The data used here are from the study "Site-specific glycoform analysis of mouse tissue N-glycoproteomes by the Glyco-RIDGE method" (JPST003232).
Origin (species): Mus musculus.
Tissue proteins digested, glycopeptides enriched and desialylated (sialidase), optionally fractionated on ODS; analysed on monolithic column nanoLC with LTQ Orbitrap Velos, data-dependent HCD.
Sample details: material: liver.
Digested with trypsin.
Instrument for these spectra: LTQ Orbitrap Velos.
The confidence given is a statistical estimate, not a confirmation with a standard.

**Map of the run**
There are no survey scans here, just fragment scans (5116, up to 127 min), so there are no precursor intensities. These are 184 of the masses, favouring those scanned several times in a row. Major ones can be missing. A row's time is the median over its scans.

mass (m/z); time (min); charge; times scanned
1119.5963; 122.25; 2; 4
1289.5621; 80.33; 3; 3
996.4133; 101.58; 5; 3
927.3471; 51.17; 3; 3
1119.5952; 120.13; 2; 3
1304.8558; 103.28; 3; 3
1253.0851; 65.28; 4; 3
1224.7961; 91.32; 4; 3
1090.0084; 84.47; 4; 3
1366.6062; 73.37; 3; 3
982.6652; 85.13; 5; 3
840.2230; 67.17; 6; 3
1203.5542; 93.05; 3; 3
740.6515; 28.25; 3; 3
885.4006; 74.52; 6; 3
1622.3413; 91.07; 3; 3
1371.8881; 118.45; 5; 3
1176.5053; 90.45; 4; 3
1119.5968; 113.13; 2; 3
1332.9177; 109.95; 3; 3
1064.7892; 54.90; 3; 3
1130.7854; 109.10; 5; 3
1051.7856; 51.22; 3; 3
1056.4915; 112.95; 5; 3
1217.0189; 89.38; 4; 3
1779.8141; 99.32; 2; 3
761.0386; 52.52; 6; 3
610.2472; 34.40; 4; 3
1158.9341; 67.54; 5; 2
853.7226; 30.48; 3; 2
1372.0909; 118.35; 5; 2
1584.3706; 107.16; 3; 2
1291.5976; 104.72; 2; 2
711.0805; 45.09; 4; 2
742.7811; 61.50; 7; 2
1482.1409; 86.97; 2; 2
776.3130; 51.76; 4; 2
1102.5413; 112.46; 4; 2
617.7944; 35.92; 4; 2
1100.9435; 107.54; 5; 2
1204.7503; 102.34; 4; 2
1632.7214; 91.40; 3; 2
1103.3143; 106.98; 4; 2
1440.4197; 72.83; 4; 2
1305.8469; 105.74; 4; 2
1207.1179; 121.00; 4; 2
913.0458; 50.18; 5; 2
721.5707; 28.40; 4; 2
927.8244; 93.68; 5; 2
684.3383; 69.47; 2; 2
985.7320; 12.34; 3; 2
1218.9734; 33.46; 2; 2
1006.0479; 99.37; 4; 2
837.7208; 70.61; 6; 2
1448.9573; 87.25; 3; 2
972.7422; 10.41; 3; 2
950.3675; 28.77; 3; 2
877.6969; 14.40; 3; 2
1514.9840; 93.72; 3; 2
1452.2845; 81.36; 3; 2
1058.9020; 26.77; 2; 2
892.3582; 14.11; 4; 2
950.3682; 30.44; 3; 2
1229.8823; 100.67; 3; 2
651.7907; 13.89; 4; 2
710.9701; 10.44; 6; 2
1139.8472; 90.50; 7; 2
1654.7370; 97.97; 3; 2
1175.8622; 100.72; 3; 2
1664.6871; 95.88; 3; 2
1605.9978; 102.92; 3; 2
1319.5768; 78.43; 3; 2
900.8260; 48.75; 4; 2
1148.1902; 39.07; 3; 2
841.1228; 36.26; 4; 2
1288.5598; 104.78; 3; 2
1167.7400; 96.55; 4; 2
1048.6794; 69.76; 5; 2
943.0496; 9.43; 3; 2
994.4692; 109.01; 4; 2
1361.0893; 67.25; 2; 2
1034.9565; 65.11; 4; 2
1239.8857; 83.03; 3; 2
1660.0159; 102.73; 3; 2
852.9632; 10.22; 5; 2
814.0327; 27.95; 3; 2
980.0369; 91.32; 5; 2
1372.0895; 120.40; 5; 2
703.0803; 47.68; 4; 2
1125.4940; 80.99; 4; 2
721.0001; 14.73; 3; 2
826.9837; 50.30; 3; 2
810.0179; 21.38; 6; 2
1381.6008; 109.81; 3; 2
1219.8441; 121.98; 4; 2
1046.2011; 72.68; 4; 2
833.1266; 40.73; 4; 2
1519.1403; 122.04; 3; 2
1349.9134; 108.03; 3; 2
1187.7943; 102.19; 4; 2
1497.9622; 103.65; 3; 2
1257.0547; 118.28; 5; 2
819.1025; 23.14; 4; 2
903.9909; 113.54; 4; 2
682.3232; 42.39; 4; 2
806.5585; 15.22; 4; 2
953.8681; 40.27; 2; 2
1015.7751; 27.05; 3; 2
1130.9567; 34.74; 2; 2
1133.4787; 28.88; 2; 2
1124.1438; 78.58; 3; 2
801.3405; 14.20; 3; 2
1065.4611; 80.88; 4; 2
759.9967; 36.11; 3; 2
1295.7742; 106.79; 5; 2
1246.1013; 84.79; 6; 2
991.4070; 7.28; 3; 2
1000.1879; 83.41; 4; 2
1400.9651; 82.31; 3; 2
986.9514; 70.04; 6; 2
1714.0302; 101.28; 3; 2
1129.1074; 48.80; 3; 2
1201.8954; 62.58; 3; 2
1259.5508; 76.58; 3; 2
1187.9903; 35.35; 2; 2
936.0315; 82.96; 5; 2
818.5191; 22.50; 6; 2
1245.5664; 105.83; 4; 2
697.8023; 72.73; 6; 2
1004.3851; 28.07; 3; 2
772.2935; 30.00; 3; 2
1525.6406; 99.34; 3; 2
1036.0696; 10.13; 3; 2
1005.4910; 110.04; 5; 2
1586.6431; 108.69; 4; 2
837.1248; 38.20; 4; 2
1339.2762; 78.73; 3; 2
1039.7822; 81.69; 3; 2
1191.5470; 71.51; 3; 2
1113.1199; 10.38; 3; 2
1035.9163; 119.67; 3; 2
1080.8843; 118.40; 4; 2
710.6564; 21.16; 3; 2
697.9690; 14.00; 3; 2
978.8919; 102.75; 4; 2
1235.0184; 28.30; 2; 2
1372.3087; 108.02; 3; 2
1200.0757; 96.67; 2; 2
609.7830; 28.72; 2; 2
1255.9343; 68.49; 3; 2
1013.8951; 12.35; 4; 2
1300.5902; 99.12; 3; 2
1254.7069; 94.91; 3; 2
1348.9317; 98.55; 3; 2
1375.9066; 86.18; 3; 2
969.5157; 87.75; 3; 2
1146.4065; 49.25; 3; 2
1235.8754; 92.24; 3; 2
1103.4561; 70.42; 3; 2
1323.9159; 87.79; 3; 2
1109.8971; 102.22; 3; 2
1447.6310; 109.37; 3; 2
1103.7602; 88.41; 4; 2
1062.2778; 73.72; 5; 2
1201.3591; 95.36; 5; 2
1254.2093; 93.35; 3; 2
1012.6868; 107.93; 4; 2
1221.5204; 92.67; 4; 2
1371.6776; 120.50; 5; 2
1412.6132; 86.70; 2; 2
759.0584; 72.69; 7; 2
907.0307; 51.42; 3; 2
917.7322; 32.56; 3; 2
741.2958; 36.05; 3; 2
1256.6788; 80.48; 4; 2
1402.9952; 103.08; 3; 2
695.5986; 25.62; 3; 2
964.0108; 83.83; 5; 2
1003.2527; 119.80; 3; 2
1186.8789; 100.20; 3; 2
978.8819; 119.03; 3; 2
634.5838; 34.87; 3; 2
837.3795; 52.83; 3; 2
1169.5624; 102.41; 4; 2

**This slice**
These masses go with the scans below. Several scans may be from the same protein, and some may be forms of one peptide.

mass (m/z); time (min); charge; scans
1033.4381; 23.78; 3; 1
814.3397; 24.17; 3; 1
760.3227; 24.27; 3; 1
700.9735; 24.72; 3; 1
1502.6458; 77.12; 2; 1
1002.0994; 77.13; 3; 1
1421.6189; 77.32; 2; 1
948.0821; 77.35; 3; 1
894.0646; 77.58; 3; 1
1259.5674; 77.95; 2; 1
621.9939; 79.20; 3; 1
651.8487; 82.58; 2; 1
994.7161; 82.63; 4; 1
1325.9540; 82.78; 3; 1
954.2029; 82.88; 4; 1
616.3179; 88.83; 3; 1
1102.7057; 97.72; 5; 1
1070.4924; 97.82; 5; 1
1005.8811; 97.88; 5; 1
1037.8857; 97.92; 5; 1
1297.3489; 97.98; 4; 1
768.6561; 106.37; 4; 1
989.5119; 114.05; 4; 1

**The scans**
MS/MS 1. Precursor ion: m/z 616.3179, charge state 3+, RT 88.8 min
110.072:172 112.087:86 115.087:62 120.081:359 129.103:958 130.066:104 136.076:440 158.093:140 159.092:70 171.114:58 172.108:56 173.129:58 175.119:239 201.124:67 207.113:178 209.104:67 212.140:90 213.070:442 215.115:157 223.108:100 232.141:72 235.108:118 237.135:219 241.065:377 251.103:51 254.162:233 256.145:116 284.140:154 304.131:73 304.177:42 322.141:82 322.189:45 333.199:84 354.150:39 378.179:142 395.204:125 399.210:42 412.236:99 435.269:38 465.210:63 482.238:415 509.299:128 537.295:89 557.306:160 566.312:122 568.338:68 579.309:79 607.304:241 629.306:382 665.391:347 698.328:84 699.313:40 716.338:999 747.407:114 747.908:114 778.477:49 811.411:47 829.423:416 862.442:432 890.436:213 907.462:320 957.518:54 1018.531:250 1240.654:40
Peak assignments:
112.087  immonium R-17
120.081  immonium F
136.076  immonium Y
158.093  y1-17
159.092  immonium W
173.129  internal LS-28
175.119  y1
201.124  internal LS
207.113  internal SF-28
213.070  a2
215.115  y2-17
223.108  internal SY-28
232.141  y2
235.108  internal SF
241.065  b2
251.103  internal SY
254.162  internal PR
256.145  internal PW-28
284.140  internal PW
304.131  internal SFS-18
322.141  internal SFS
354.150  b3
378.179  y3-17
395.204  y3
412.236  internal PWK
465.210  y4-17
482.238  y4
537.295  internal PRPW
557.306  b9-18^2
566.312  b9^2
568.338  internal RPWK
579.309  a5
607.304  b5
629.306  y5
665.391  internal PRPWK
698.328  y6-18
699.313  y6-17
716.338  y6
747.407  y12^2
747.908  y12^2 iso1
778.477  internal PRPWKL
811.411  y7-18
829.423  y7
862.442  a7
890.436  b7
957.518  y8
1018.531  b8
1240.654  y10
Sequences that fit:
1. C[+39.9949]PLPRPWKLSFSYGR [moderate]

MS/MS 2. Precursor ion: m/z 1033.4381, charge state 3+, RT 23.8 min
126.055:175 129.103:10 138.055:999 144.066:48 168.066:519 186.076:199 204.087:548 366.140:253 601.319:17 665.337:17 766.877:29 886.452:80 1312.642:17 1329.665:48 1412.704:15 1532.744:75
Peak assignments: none
Sequences that fit: no peptide assigned

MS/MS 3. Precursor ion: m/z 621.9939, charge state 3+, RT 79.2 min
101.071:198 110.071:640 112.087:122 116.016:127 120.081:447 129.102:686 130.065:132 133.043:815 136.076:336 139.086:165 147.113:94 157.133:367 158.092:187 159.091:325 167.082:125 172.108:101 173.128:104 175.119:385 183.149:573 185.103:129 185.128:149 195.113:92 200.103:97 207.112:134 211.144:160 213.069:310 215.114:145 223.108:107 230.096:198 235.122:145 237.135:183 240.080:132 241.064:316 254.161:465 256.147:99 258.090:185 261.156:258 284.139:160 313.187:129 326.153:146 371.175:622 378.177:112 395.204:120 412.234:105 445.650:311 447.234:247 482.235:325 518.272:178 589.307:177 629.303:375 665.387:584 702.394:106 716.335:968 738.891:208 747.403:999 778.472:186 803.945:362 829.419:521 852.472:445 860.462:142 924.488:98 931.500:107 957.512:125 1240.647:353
Peak assignments:
112.087  immonium R-17
120.081  immonium F
133.043  a1
136.076  immonium Y
158.092  y1-17
159.091  immonium W
175.119  y1
183.149  internal PL-28
211.144  internal PL
215.114  y2-17
230.096  a2
240.080  b2-18
254.161  internal PR
258.090  b2
284.139  internal PW
371.175  b3
378.177  y3-17
395.204  y3
412.234  internal PWK
482.235  y4
629.303  y5
665.387  internal PRPWK
716.335  y6
738.891  y12-17^2
747.403  y12^2
778.472  internal PRPWKL
803.945  y13^2
829.419  y7
852.472  y14^2
957.512  y8
1240.647  y10
Sequences that fit:
1. C[+57.0215]PLPRPWKLSFSYGR [very strong]

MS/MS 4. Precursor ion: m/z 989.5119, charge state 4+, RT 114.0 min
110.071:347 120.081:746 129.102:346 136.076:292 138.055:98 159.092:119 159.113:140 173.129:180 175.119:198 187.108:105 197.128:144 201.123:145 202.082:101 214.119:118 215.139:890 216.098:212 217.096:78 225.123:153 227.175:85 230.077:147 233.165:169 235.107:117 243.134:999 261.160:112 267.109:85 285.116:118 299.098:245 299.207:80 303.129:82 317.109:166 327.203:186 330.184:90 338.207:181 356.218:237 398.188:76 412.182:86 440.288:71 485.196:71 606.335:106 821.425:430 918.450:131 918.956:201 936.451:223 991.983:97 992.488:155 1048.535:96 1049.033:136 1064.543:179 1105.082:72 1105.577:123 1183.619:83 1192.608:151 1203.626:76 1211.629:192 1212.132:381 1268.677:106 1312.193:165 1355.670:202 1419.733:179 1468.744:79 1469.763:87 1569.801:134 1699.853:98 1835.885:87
Peak assignments:
110.071  immonium H
120.081  immonium F
136.076  immonium Y
159.113  internal SV-28
173.129  internal SI-28
175.119  y1
187.108  internal SV
201.123  internal SI
202.082  internal NS
214.119  internal GGV
215.139  a2
216.098  internal SQ
217.096  internal FS-18
225.123  b2-18
227.175  internal LL
230.077  internal DN
233.165  internal LF-28
235.107  internal FS
243.134  b2
261.160  internal LF
267.109  internal HE
285.116  internal SQS-18
299.098  internal DNS-18
303.129  internal SQS
317.109  internal DNS
327.203  internal IGGV
338.207  b3-18
356.218  b3
606.335  y5
821.425  y7
918.450  b8
936.451  y8
991.983  y16^2
992.488  y16^2 iso1
1048.535  y17^2
1049.033  y17^2 iso1
1064.543  y9
1105.082  y18^2
1105.577  y18^2 iso1
1192.608  y10
1211.629  y21^2
1212.132  y21^2 iso1
1355.670  y11
1468.744  y12
1569.801  y13
1835.885  y15
Sequences that fit:
1. ELLFSVDNSISQSIGGVILFHETLYQKDSQGNLFR [very strong]

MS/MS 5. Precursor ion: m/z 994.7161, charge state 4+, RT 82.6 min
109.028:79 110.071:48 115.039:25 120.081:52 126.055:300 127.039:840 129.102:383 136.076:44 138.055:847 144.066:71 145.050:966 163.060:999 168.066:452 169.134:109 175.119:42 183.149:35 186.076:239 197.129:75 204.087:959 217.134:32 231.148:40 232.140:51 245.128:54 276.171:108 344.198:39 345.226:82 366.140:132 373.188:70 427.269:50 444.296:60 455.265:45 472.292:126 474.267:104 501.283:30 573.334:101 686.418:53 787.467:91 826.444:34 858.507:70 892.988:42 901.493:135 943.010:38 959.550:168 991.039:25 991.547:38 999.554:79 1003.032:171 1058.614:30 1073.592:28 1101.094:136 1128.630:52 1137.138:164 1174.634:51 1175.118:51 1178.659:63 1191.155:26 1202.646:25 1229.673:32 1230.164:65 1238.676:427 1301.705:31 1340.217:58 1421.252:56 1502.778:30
Peak assignments:
120.081  immonium F
138.055  oxonium HexNAc fragment
144.066  oxonium HexNAc fragment
168.066  oxonium HexNAc-2H2O
169.134  internal PV-28
175.119  y1
186.076  oxonium HexNAc-H2O
197.129  internal PV
204.087  oxonium HexNAc
217.134  internal FP-28
232.140  y2
245.128  internal FP
276.171  b2
344.198  internal FPV
345.226  y3
366.140  oxonium HexHexNAc
373.188  internal PFQ
444.296  a4
455.265  b4-17
472.292  b4
474.267  y4
501.283  internal PFQK
573.334  y5
686.418  y6
787.467  y7
858.507  y8
892.988  y16-17^2
901.493  y16^2
959.550  y9
991.039  y18-17^2
991.547  y18-17^2 iso1
999.554  y18^2
1058.614  y10
1137.138  Y0^2
1238.676  Y1^2
1301.705  y12
1340.217  Y2^2
1421.252  Y3^2
Sequences that fit:
1. KFPVPFQKEN[+1702.5813]VTATLVELGR [strong]

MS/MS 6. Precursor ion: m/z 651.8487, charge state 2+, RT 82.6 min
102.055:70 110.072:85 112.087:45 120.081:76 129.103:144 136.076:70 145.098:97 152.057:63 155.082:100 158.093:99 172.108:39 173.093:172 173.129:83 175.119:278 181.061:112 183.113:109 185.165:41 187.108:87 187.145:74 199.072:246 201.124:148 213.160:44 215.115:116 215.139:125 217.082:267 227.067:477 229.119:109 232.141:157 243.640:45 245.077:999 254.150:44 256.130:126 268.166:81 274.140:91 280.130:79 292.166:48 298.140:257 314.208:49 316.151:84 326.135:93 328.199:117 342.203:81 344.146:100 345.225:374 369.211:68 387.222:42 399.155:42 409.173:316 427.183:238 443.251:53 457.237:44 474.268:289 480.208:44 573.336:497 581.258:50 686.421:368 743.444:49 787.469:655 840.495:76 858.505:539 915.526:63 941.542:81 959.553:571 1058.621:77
Peak assignments:
102.055  a1
112.087  immonium R-17
145.098  internal TA-28
155.082  internal TA-18
158.093  y1-17
173.093  internal TA
173.129  internal VT-28
175.119  y1
183.113  internal VT-18
185.165  internal LV-28
187.145  internal TL-28
201.124  internal VT
213.160  internal LV
215.115  y2-17
215.139  internal TL
217.082  a2
227.067  b2-18
229.119  internal VE
232.141  y2
245.077  b2
256.130  internal TAT-18
274.140  internal TAT
314.208  internal TLV
316.151  a3
326.135  b3-18
328.199  y3-17
342.203  internal LVE
344.146  b3
345.225  y3
387.222  internal TATL
427.183  b4-18
443.251  internal TLVE
457.237  y4-17
474.268  y4
573.336  y5
686.421  y6
787.469  y7
840.495  y8-18
858.505  y8
941.542  y9-18
959.553  y9
1058.621  y10
Sequences that fit:
1. EN[+0.9840]VTATLVELGR [strong]

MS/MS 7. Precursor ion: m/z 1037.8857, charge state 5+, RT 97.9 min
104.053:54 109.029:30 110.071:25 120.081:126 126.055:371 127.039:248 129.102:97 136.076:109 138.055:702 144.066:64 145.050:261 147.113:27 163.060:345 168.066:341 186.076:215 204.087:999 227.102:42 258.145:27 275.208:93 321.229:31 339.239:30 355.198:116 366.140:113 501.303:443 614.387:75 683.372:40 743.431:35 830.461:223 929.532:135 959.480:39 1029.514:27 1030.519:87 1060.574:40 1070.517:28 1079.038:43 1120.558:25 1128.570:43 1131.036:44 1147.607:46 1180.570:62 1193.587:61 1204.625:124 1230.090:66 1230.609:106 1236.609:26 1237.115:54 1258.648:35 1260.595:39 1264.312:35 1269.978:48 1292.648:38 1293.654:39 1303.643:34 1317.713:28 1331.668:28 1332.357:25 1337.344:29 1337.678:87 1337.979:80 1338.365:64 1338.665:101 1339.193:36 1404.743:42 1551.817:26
Peak assignments: none
Sequences that fit: no reliable match

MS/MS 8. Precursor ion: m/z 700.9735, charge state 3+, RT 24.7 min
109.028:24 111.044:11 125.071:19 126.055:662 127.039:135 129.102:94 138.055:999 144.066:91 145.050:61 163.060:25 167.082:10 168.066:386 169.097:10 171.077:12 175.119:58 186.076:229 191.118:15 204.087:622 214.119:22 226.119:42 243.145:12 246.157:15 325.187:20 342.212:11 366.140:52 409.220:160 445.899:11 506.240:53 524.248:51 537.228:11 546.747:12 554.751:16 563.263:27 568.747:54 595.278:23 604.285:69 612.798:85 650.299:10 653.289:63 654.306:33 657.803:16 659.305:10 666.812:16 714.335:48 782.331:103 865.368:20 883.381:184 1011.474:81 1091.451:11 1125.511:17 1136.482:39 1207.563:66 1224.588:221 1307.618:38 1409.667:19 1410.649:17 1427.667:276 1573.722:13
Peak assignments:
138.055  oxonium HexNAc fragment
144.066  oxonium HexNAc fragment
168.066  oxonium HexNAc-2H2O
175.119  y1
186.076  oxonium HexNAc-H2O
204.087  oxonium HexNAc
214.119  b2
243.145  internal NK
246.157  y2
325.187  b3-17
342.212  b3
366.140  oxonium HexHexNAc
409.220  y3
506.240  y8^2
524.248  y4
554.751  y9-17^2
563.263  y9^2
612.798  Y0^2
653.289  y5
714.335  Y1^2
782.331  y6
865.368  y7-18
883.381  y7
1011.474  y8
1125.511  y9
1224.588  Y0
1427.667  Y1
1573.722  Y1+Fuc
Sequences that fit:
1. VN[+876.3223]KTEEDYAR [strong]

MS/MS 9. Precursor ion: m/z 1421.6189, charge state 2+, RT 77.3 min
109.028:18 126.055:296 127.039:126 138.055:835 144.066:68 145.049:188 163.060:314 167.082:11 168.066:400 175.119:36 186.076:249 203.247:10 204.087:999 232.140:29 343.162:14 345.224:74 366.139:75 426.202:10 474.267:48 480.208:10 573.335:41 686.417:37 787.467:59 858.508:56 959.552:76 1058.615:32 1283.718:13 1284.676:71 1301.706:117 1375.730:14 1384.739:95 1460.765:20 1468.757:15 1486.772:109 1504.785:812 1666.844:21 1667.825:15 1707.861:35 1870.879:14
Peak assignments:
138.055  oxonium HexNAc fragment
144.066  oxonium HexNAc fragment
168.066  oxonium HexNAc-2H2O
175.119  y1
186.076  oxonium HexNAc-H2O
204.087  oxonium HexNAc
232.140  y2
343.162  b3
345.224  y3
366.139  oxonium HexHexNAc
426.202  b4-18
474.267  y4
573.335  y5
686.417  y6
787.467  y7
858.508  y8
959.552  y9
1058.615  y10
1301.706  Y0
1504.785  Y1
1707.861  Y2
Sequences that fit:
1. EN[+1540.5285]VTATLVELGR [strong]

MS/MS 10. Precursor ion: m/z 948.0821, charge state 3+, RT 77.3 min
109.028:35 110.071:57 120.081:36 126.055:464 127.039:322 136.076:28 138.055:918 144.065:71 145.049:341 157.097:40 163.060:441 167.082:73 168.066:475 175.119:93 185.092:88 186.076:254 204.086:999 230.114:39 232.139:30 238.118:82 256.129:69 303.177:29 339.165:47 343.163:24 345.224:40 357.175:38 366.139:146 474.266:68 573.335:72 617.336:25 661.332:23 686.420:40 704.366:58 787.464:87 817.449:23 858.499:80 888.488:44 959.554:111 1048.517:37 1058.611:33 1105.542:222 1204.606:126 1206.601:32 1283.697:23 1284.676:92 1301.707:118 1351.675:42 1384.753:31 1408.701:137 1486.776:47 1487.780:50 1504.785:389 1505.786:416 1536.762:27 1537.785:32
Peak assignments:
138.055  oxonium HexNAc fragment
144.065  oxonium HexNAc fragment
168.066  oxonium HexNAc-2H2O
175.119  y1
186.076  oxonium HexNAc-H2O
204.086  oxonium HexNAc
232.139  y2
343.163  b3
345.224  y3
366.139  oxonium HexHexNAc
474.266  y4
573.335  y5
686.420  y6
787.464  y7
858.499  y8
959.554  y9
1058.611  y10
1301.707  Y0
1504.785  Y1
1505.786  Y1 iso1
Sequences that fit:
1. EN[+1540.5285]VTATLVELGR [strong]

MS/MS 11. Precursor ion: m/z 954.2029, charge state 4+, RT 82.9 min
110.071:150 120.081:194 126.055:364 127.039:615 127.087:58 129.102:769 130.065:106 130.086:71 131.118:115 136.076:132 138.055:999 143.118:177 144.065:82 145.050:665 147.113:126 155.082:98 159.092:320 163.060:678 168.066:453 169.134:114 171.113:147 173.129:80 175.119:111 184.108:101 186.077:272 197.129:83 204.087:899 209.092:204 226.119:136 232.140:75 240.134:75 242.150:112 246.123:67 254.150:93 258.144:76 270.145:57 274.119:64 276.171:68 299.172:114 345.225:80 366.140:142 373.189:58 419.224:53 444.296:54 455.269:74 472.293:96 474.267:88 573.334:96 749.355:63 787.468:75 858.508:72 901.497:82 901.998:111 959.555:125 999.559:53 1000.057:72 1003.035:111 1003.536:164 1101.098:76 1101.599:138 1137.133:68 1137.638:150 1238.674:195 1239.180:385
Peak assignments:
120.081  immonium F
138.055  oxonium HexNAc fragment
144.065  oxonium HexNAc fragment
168.066  oxonium HexNAc-2H2O
175.119  y1
186.077  oxonium HexNAc-H2O
204.087  oxonium HexNAc
232.140  y2
276.171  b2
345.225  y3
366.140  oxonium HexHexNAc
373.189  internal PFQ
444.296  a4
455.269  b4-17
472.293  b4
474.267  y4
573.334  y5
787.468  y7
858.508  y8
901.497  y16^2
901.998  y16^2 iso1
959.555  y9
999.559  y18^2
1000.057  y18^2 iso1
1101.599  b9
1137.133  Y0^2
1137.638  Y0^2 iso1
1238.674  Y1^2
1239.180  Y1^2 iso1
Sequences that fit:
1. KFPVPFQKEN[+1540.5285]VTATLVELGR [strong]

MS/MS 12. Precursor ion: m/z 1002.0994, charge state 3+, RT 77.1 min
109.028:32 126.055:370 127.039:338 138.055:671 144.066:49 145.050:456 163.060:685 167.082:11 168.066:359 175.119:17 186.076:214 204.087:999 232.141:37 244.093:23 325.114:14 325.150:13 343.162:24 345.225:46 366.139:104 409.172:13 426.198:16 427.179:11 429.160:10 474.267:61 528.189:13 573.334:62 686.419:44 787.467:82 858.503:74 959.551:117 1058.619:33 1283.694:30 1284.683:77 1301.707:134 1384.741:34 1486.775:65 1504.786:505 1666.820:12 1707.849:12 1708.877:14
Peak assignments:
138.055  oxonium HexNAc fragment
144.066  oxonium HexNAc fragment
168.066  oxonium HexNAc-2H2O
175.119  y1
186.076  oxonium HexNAc-H2O
204.087  oxonium HexNAc
232.141  y2
244.093  b2
325.150  b3-18
343.162  b3
345.225  y3
366.139  oxonium HexHexNAc
426.198  b4-18
427.179  b4-17
474.267  y4
528.189  oxonium Hex2HexNAc
573.334  y5
686.419  y6
787.467  y7
858.503  y8
959.551  y9
1058.619  y10
1301.707  Y0
1504.786  Y1
1707.849  Y2
Sequences that fit:
1. EN[+1702.5813]VTATLVELGR [strong]

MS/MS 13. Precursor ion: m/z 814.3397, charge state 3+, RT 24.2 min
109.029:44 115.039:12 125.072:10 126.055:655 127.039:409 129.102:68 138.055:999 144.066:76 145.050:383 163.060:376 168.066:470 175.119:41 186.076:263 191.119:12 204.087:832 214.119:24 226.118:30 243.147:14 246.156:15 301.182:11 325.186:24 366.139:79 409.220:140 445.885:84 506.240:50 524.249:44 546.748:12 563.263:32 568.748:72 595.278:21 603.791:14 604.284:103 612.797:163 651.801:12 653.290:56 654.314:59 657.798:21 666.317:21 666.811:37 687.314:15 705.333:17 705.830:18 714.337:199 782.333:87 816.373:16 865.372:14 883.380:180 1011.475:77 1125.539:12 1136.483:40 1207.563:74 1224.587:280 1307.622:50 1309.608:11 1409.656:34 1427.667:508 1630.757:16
Peak assignments:
138.055  oxonium HexNAc fragment
144.066  oxonium HexNAc fragment
168.066  oxonium HexNAc-2H2O
175.119  y1
186.076  oxonium HexNAc-H2O
204.087  oxonium HexNAc
214.119  b2
243.147  internal NK
246.156  y2
325.186  b3-17
366.139  oxonium HexHexNAc
409.220  y3
506.240  y8^2
524.249  y4
563.263  y9^2
612.797  Y0^2
653.290  y5
714.337  Y1^2
782.333  y6
816.373  b7
865.372  y7-18
883.380  y7
1011.475  y8
1224.587  Y0
1427.667  Y1
1630.757  Y2
Sequences that fit:
1. VN[+1216.4229]KTEEDYAR [strong]

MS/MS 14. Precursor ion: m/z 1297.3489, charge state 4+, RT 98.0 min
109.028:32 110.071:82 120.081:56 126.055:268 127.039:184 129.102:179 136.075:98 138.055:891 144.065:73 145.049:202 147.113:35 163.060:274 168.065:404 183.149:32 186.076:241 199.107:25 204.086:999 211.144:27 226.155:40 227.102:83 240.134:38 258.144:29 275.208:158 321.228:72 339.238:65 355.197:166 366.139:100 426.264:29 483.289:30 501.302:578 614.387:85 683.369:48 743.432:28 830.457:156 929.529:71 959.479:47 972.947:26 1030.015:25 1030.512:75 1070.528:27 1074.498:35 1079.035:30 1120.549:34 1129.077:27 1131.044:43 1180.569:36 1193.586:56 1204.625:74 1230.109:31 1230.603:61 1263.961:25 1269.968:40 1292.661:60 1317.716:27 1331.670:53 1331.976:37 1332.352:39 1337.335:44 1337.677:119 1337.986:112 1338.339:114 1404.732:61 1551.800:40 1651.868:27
Peak assignments: none
Sequences that fit: unknown

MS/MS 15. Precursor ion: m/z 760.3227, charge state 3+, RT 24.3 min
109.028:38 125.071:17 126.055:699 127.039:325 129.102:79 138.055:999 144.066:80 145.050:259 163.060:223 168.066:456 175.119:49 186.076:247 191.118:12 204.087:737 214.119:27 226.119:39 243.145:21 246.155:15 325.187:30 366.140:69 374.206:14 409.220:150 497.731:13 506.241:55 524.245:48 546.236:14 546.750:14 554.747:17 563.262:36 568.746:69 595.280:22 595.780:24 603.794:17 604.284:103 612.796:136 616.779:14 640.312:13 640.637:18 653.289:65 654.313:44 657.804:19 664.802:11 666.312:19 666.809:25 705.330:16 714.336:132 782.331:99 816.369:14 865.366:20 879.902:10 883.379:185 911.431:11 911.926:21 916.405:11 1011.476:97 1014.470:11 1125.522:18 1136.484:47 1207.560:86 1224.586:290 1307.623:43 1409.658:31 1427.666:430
Peak assignments:
138.055  oxonium HexNAc fragment
144.066  oxonium HexNAc fragment
168.066  oxonium HexNAc-2H2O
175.119  y1
186.076  oxonium HexNAc-H2O
204.087  oxonium HexNAc
214.119  b2
243.145  internal NK
246.155  y2
325.187  b3-17
366.140  oxonium HexHexNAc
409.220  y3
497.731  y8-17^2
506.241  y8^2
524.245  y4
554.747  y9-17^2
563.262  y9^2
612.796  Y0^2
653.289  y5
714.336  Y1^2
782.331  y6
816.369  b7
865.366  y7-18
883.379  y7
1011.476  y8
1125.522  y9
1224.586  Y0
1427.666  Y1
Sequences that fit:
1. VN[+1054.3700]KTEEDYAR [strong]

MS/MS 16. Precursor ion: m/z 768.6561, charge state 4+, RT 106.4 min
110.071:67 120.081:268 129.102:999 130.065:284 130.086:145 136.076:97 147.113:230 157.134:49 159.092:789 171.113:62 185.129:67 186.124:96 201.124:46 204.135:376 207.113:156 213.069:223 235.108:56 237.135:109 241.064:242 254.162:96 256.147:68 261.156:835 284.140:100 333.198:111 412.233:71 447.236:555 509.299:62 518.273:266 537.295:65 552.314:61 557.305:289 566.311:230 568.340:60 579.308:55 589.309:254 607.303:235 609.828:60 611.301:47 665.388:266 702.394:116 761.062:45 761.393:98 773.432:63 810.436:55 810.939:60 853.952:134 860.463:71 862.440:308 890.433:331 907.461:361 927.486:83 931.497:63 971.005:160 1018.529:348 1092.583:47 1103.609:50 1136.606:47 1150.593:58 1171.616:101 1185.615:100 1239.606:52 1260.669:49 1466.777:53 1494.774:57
Peak assignments:
120.081  immonium F
129.102  y1-18
130.086  y1-17
136.076  immonium Y
147.113  y1
157.134  internal AL-28
159.092  immonium W
185.129  internal AL
186.124  y2-18
201.124  internal LS
204.135  y2
207.113  internal SF-28
213.069  a2
235.108  internal SF
241.064  b2
254.162  internal PR
261.156  y3
284.140  internal PW
412.233  internal PWK
447.236  y4
518.273  y5
537.295  internal PRPW
557.305  b9-18^2
566.311  b9^2
579.308  a5
589.309  y6
607.303  b5
609.828  b10^2
665.388  internal PRPWK
702.394  y7
773.432  y8
810.436  y16^2
810.939  y16^2 iso1
853.952  y17^2
860.463  y9
862.440  a7
890.433  b7
927.486  y18^2
931.497  y10
971.005  y19^2
1018.529  b8
1185.615  b21^2
Sequences that fit:
1. C[+39.9949]PLPRPWKLSFSYGRALQASALAAWGGK [moderate]

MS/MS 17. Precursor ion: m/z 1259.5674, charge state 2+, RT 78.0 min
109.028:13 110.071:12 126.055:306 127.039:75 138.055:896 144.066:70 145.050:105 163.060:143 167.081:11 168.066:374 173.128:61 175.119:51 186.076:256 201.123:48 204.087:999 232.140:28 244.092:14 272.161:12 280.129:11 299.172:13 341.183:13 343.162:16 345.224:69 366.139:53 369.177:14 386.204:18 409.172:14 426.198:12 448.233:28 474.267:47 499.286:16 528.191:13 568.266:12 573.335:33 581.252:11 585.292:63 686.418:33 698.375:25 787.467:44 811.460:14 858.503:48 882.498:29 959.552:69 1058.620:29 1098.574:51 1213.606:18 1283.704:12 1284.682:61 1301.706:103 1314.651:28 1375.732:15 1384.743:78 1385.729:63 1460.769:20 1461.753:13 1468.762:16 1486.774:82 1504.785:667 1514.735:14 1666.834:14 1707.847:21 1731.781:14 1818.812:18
Peak assignments:
138.055  oxonium HexNAc fragment
144.066  oxonium HexNAc fragment
168.066  oxonium HexNAc-2H2O
173.128  internal VT-28
175.119  y1
186.076  oxonium HexNAc-H2O
201.123  internal VT
204.087  oxonium HexNAc
232.140  y2
244.092  b2
272.161  internal VTA
343.162  b3
345.224  y3
366.139  oxonium HexHexNAc
386.204  internal NVTA
426.198  b4-18
474.267  y4
528.191  oxonium Hex2HexNAc
573.335  y5
686.418  y6
787.467  y7
858.503  y8
959.552  y9
1058.620  y10
1301.706  Y0
1504.785  Y1
Sequences that fit:
1. EN[+1216.4229]VTATLVELGR [strong]

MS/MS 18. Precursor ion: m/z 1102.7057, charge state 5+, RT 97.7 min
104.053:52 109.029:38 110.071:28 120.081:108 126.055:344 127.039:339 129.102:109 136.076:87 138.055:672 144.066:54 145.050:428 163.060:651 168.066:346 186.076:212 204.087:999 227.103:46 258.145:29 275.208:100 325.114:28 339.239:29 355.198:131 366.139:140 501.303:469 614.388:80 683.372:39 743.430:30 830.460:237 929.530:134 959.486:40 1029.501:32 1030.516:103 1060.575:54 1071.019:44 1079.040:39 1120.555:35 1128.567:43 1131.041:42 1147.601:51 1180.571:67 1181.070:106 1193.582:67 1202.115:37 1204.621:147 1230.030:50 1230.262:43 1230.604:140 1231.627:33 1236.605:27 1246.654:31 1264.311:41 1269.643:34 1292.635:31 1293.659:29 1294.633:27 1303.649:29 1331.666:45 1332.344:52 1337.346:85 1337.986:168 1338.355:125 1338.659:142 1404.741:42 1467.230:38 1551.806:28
Peak assignments:
104.053  immonium M
110.071  immonium H
120.081  immonium F
129.102  y1-18
136.076  immonium Y
138.055  oxonium HexNAc fragment
144.066  oxonium HexNAc fragment
168.066  oxonium HexNAc-2H2O
186.076  oxonium HexNAc-H2O
204.087  oxonium HexNAc
227.103  internal PE
258.145  internal EK
275.208  y2
339.239  b3
355.198  internal PEK
366.139  oxonium HexHexNAc
501.303  y4
614.388  y5
683.372  b6
743.430  y6
830.460  y7
929.530  y8
959.486  b8
1029.501  b19^2
1030.516  b9
1060.575  y9
1079.040  b20^2
1128.567  b21^2
1147.601  y10
1193.582  b10
1204.621  y11
1236.605  b23-18^2
1269.643  Y0^3
1337.346  Y1^3
1404.741  y13
1551.806  y14
Sequences that fit:
1. KPLSQEFEAYVN[+1702.5813]ASGEHGIVVFSLGSMVSEIPEKK [strong]

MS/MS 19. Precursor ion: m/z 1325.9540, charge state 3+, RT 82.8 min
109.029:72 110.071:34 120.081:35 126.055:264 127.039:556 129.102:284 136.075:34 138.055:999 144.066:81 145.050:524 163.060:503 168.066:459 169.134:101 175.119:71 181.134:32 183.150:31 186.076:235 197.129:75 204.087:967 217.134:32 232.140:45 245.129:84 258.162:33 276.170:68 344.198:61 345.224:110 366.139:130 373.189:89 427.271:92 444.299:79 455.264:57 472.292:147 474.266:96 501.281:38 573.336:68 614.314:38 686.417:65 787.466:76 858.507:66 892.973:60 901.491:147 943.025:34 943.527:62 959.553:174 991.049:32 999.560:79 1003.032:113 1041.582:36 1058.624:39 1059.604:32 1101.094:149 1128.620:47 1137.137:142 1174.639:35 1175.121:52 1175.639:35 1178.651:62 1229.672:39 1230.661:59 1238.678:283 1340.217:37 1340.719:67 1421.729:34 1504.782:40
Peak assignments:
120.081  immonium F
138.055  oxonium HexNAc fragment
144.066  oxonium HexNAc fragment
168.066  oxonium HexNAc-2H2O
169.134  internal PV-28
175.119  y1
186.076  oxonium HexNAc-H2O
197.129  internal PV
204.087  oxonium HexNAc
217.134  internal FP-28
232.140  y2
245.129  internal FP
258.162  b2-18
276.170  b2
344.198  internal FPV
345.224  y3
366.139  oxonium HexHexNAc
373.189  internal PFQ
444.299  a4
455.264  b4-17
472.292  b4
474.266  y4
501.281  internal PFQK
573.336  y5
686.417  y6
787.466  y7
858.507  y8
892.973  y16-17^2
901.491  y16^2
959.553  y9
991.049  y18-17^2
999.560  y18^2
1041.582  y10-17
1058.624  y10
1137.137  Y0^2
1238.678  Y1^2
1340.217  Y2^2
1340.719  Y2^2 iso1
Sequences that fit:
1. KFPVPFQKEN[+1702.5813]VTATLVELGR [strong]

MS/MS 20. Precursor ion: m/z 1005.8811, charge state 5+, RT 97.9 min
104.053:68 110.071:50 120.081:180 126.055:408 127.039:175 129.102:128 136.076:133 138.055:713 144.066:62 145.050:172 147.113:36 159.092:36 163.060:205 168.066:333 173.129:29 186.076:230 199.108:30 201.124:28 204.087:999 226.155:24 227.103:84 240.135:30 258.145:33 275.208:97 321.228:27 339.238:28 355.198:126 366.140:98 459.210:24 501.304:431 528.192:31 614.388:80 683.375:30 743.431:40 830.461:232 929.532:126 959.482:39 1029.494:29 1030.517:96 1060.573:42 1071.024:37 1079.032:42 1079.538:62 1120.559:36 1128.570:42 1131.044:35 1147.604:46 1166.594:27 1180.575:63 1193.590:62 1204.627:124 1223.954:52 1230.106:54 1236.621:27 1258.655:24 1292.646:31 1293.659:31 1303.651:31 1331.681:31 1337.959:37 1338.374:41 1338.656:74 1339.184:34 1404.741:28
Peak assignments: none
Sequences that fit: unknown

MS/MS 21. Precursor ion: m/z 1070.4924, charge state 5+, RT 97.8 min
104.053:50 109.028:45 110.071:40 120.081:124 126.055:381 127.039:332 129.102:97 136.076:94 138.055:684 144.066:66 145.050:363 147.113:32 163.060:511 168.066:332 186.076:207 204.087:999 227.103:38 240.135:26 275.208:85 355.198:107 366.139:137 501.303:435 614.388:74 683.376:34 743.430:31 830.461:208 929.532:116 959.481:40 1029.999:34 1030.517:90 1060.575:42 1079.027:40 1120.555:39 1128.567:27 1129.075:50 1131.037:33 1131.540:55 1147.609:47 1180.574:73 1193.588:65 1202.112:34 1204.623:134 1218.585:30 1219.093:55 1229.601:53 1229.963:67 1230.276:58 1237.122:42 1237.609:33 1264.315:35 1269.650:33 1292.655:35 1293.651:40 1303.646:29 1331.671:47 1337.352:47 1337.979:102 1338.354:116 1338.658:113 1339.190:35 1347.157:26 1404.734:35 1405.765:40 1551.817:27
Peak assignments:
104.053  immonium M
110.071  immonium H
120.081  immonium F
129.102  y1-18
136.076  immonium Y
138.055  oxonium HexNAc fragment
144.066  oxonium HexNAc fragment
147.113  y1
168.066  oxonium HexNAc-2H2O
186.076  oxonium HexNAc-H2O
204.087  oxonium HexNAc
227.103  internal PE
275.208  y2
355.198  internal PEK
366.139  oxonium HexHexNAc
501.303  y4
614.388  y5
683.376  b6
743.430  y6
830.461  y7
929.532  y8
959.481  b8
1030.517  b9
1060.575  y9
1079.027  b20^2
1128.567  b21^2
1129.075  b21^2 iso1
1147.609  y10
1193.588  b10
1202.112  b22^2
1204.623  y11
1237.122  b23-17^2
1269.650  Y0^3
1292.655  b11
1293.651  b24-17^2
1337.352  Y1^3
1404.734  y13
1551.817  y14
Sequences that fit:
1. KPLSQEFEAYVN[+1540.5285]ASGEHGIVVFSLGSMVSEIPEKK at M+1 [strong]

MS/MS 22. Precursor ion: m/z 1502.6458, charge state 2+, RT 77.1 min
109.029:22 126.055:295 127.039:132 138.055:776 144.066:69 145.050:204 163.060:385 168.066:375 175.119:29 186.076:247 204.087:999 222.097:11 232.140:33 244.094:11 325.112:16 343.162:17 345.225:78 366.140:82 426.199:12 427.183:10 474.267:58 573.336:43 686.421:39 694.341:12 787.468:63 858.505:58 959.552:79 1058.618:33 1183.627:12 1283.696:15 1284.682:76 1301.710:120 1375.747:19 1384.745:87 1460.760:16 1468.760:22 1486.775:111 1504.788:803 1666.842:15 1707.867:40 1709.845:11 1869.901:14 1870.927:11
Peak assignments:
138.055  oxonium HexNAc fragment
144.066  oxonium HexNAc fragment
168.066  oxonium HexNAc-2H2O
175.119  y1
186.076  oxonium HexNAc-H2O
204.087  oxonium HexNAc
232.140  y2
244.094  b2
343.162  b3
345.225  y3
366.140  oxonium HexHexNAc
426.199  b4-18
427.183  b4-17
474.267  y4
573.336  y5
686.421  y6
787.468  y7
858.505  y8
959.552  y9
1058.618  y10
1301.710  Y0
1504.788  Y1
1707.867  Y2
Sequences that fit:
1. EN[+1702.5813]VTATLVELGR [strong]

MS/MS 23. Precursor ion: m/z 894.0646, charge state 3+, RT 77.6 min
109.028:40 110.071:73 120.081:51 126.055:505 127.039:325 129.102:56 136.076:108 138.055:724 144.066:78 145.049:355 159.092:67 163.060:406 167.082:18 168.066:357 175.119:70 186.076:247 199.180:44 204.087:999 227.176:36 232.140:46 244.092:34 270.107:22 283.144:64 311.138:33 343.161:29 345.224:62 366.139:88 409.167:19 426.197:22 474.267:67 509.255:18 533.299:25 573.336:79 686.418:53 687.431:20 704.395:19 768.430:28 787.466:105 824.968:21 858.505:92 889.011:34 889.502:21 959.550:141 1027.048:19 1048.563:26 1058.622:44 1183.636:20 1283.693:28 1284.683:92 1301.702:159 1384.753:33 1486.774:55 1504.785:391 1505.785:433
Peak assignments:
138.055  oxonium HexNAc fragment
144.066  oxonium HexNAc fragment
168.066  oxonium HexNAc-2H2O
175.119  y1
186.076  oxonium HexNAc-H2O
204.087  oxonium HexNAc
232.140  y2
244.092  b2
343.161  b3
345.224  y3
366.139  oxonium HexHexNAc
426.197  b4-18
474.267  y4
573.336  y5
686.418  y6
787.466  y7
858.505  y8
959.550  y9
1058.622  y10
1301.702  Y0
1504.785  Y1
1505.785  Y1 iso1
Sequences that fit:
1. EN[+1378.4757]VTATLVELGR [strong]

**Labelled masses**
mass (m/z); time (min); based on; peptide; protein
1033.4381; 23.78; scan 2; unknown; -
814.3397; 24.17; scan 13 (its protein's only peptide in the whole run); VN[+1216.4229]KTEEDYAR; Creg1 (rests on one peptide)
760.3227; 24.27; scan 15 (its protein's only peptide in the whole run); VN[+1054.3700]KTEEDYAR; Creg1 (rests on one peptide)
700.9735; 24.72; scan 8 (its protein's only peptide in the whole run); VN[+876.3223]KTEEDYAR; Creg1 (rests on one peptide)
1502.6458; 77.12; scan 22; EN[+1702.5813]VTATLVELGR; Ugt1a1
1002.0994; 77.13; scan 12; EN[+1702.5813]VTATLVELGR; Ugt1a1
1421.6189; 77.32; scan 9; EN[+1540.5285]VTATLVELGR; Ugt1a1
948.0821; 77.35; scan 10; EN[+1540.5285]VTATLVELGR; Ugt1a1
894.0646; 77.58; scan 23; EN[+1378.4757]VTATLVELGR; Ugt1a1
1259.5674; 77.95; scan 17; EN[+1216.4229]VTATLVELGR; Ugt1a1
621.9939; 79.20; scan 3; C[+57.0215]PLPRPWKLSFSYGR; Aldob
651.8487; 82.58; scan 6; EN[+0.9840]VTATLVELGR; Ugt1a1
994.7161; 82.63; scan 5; KFPVPFQKEN[+1702.5813]VTATLVELGR; Ugt1a1
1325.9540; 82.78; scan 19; KFPVPFQKEN[+1702.5813]VTATLVELGR; Ugt1a1
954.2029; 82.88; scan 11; KFPVPFQKEN[+1540.5285]VTATLVELGR; Ugt1a1
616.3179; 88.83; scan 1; C[+39.9949]PLPRPWKLSFSYGR (uncertain); Aldob, if the peptide is right
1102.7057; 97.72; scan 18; KPLSQEFEAYVN[+1702.5813]ASGEHGIVVFSLGSMVSEIPEKK; Ugt1a1 (or a close relative)
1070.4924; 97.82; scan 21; KPLSQEFEAYVN[+1540.5285]ASGEHGIVVFSLGSMVSEIPEKK at M+1; Ugt1a1 (or a close relative)
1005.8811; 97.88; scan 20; unknown; -
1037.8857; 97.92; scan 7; unknown; -
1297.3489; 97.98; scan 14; unknown; -
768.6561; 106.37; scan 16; C[+39.9949]PLPRPWKLSFSYGRALQASALAAWGGK (uncertain); Aldob, if the peptide is right
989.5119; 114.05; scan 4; ELLFSVDNSISQSIGGVILFHETLYQKDSQGNLFR; Aldob

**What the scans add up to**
- Scans 3 and 4: 2 peptides of Fructose-bisphosphate aldolase B (Aldob, Q91Y97). These scans cover residues 61-95 and 290-304 of its 364 residues. Scans 1 and 16 may belong here too.
- Scans 5, 6, 9, 10, 11, 12, 17, 18, 19, 21, 22 and 23: 3 peptides of UDP-glucuronosyltransferase 1A1 (Ugt1a1, Q63886). These scans cover residues 80-99 and 286-320 of its 535 residues. 1 of the peptides could also come from a close relative.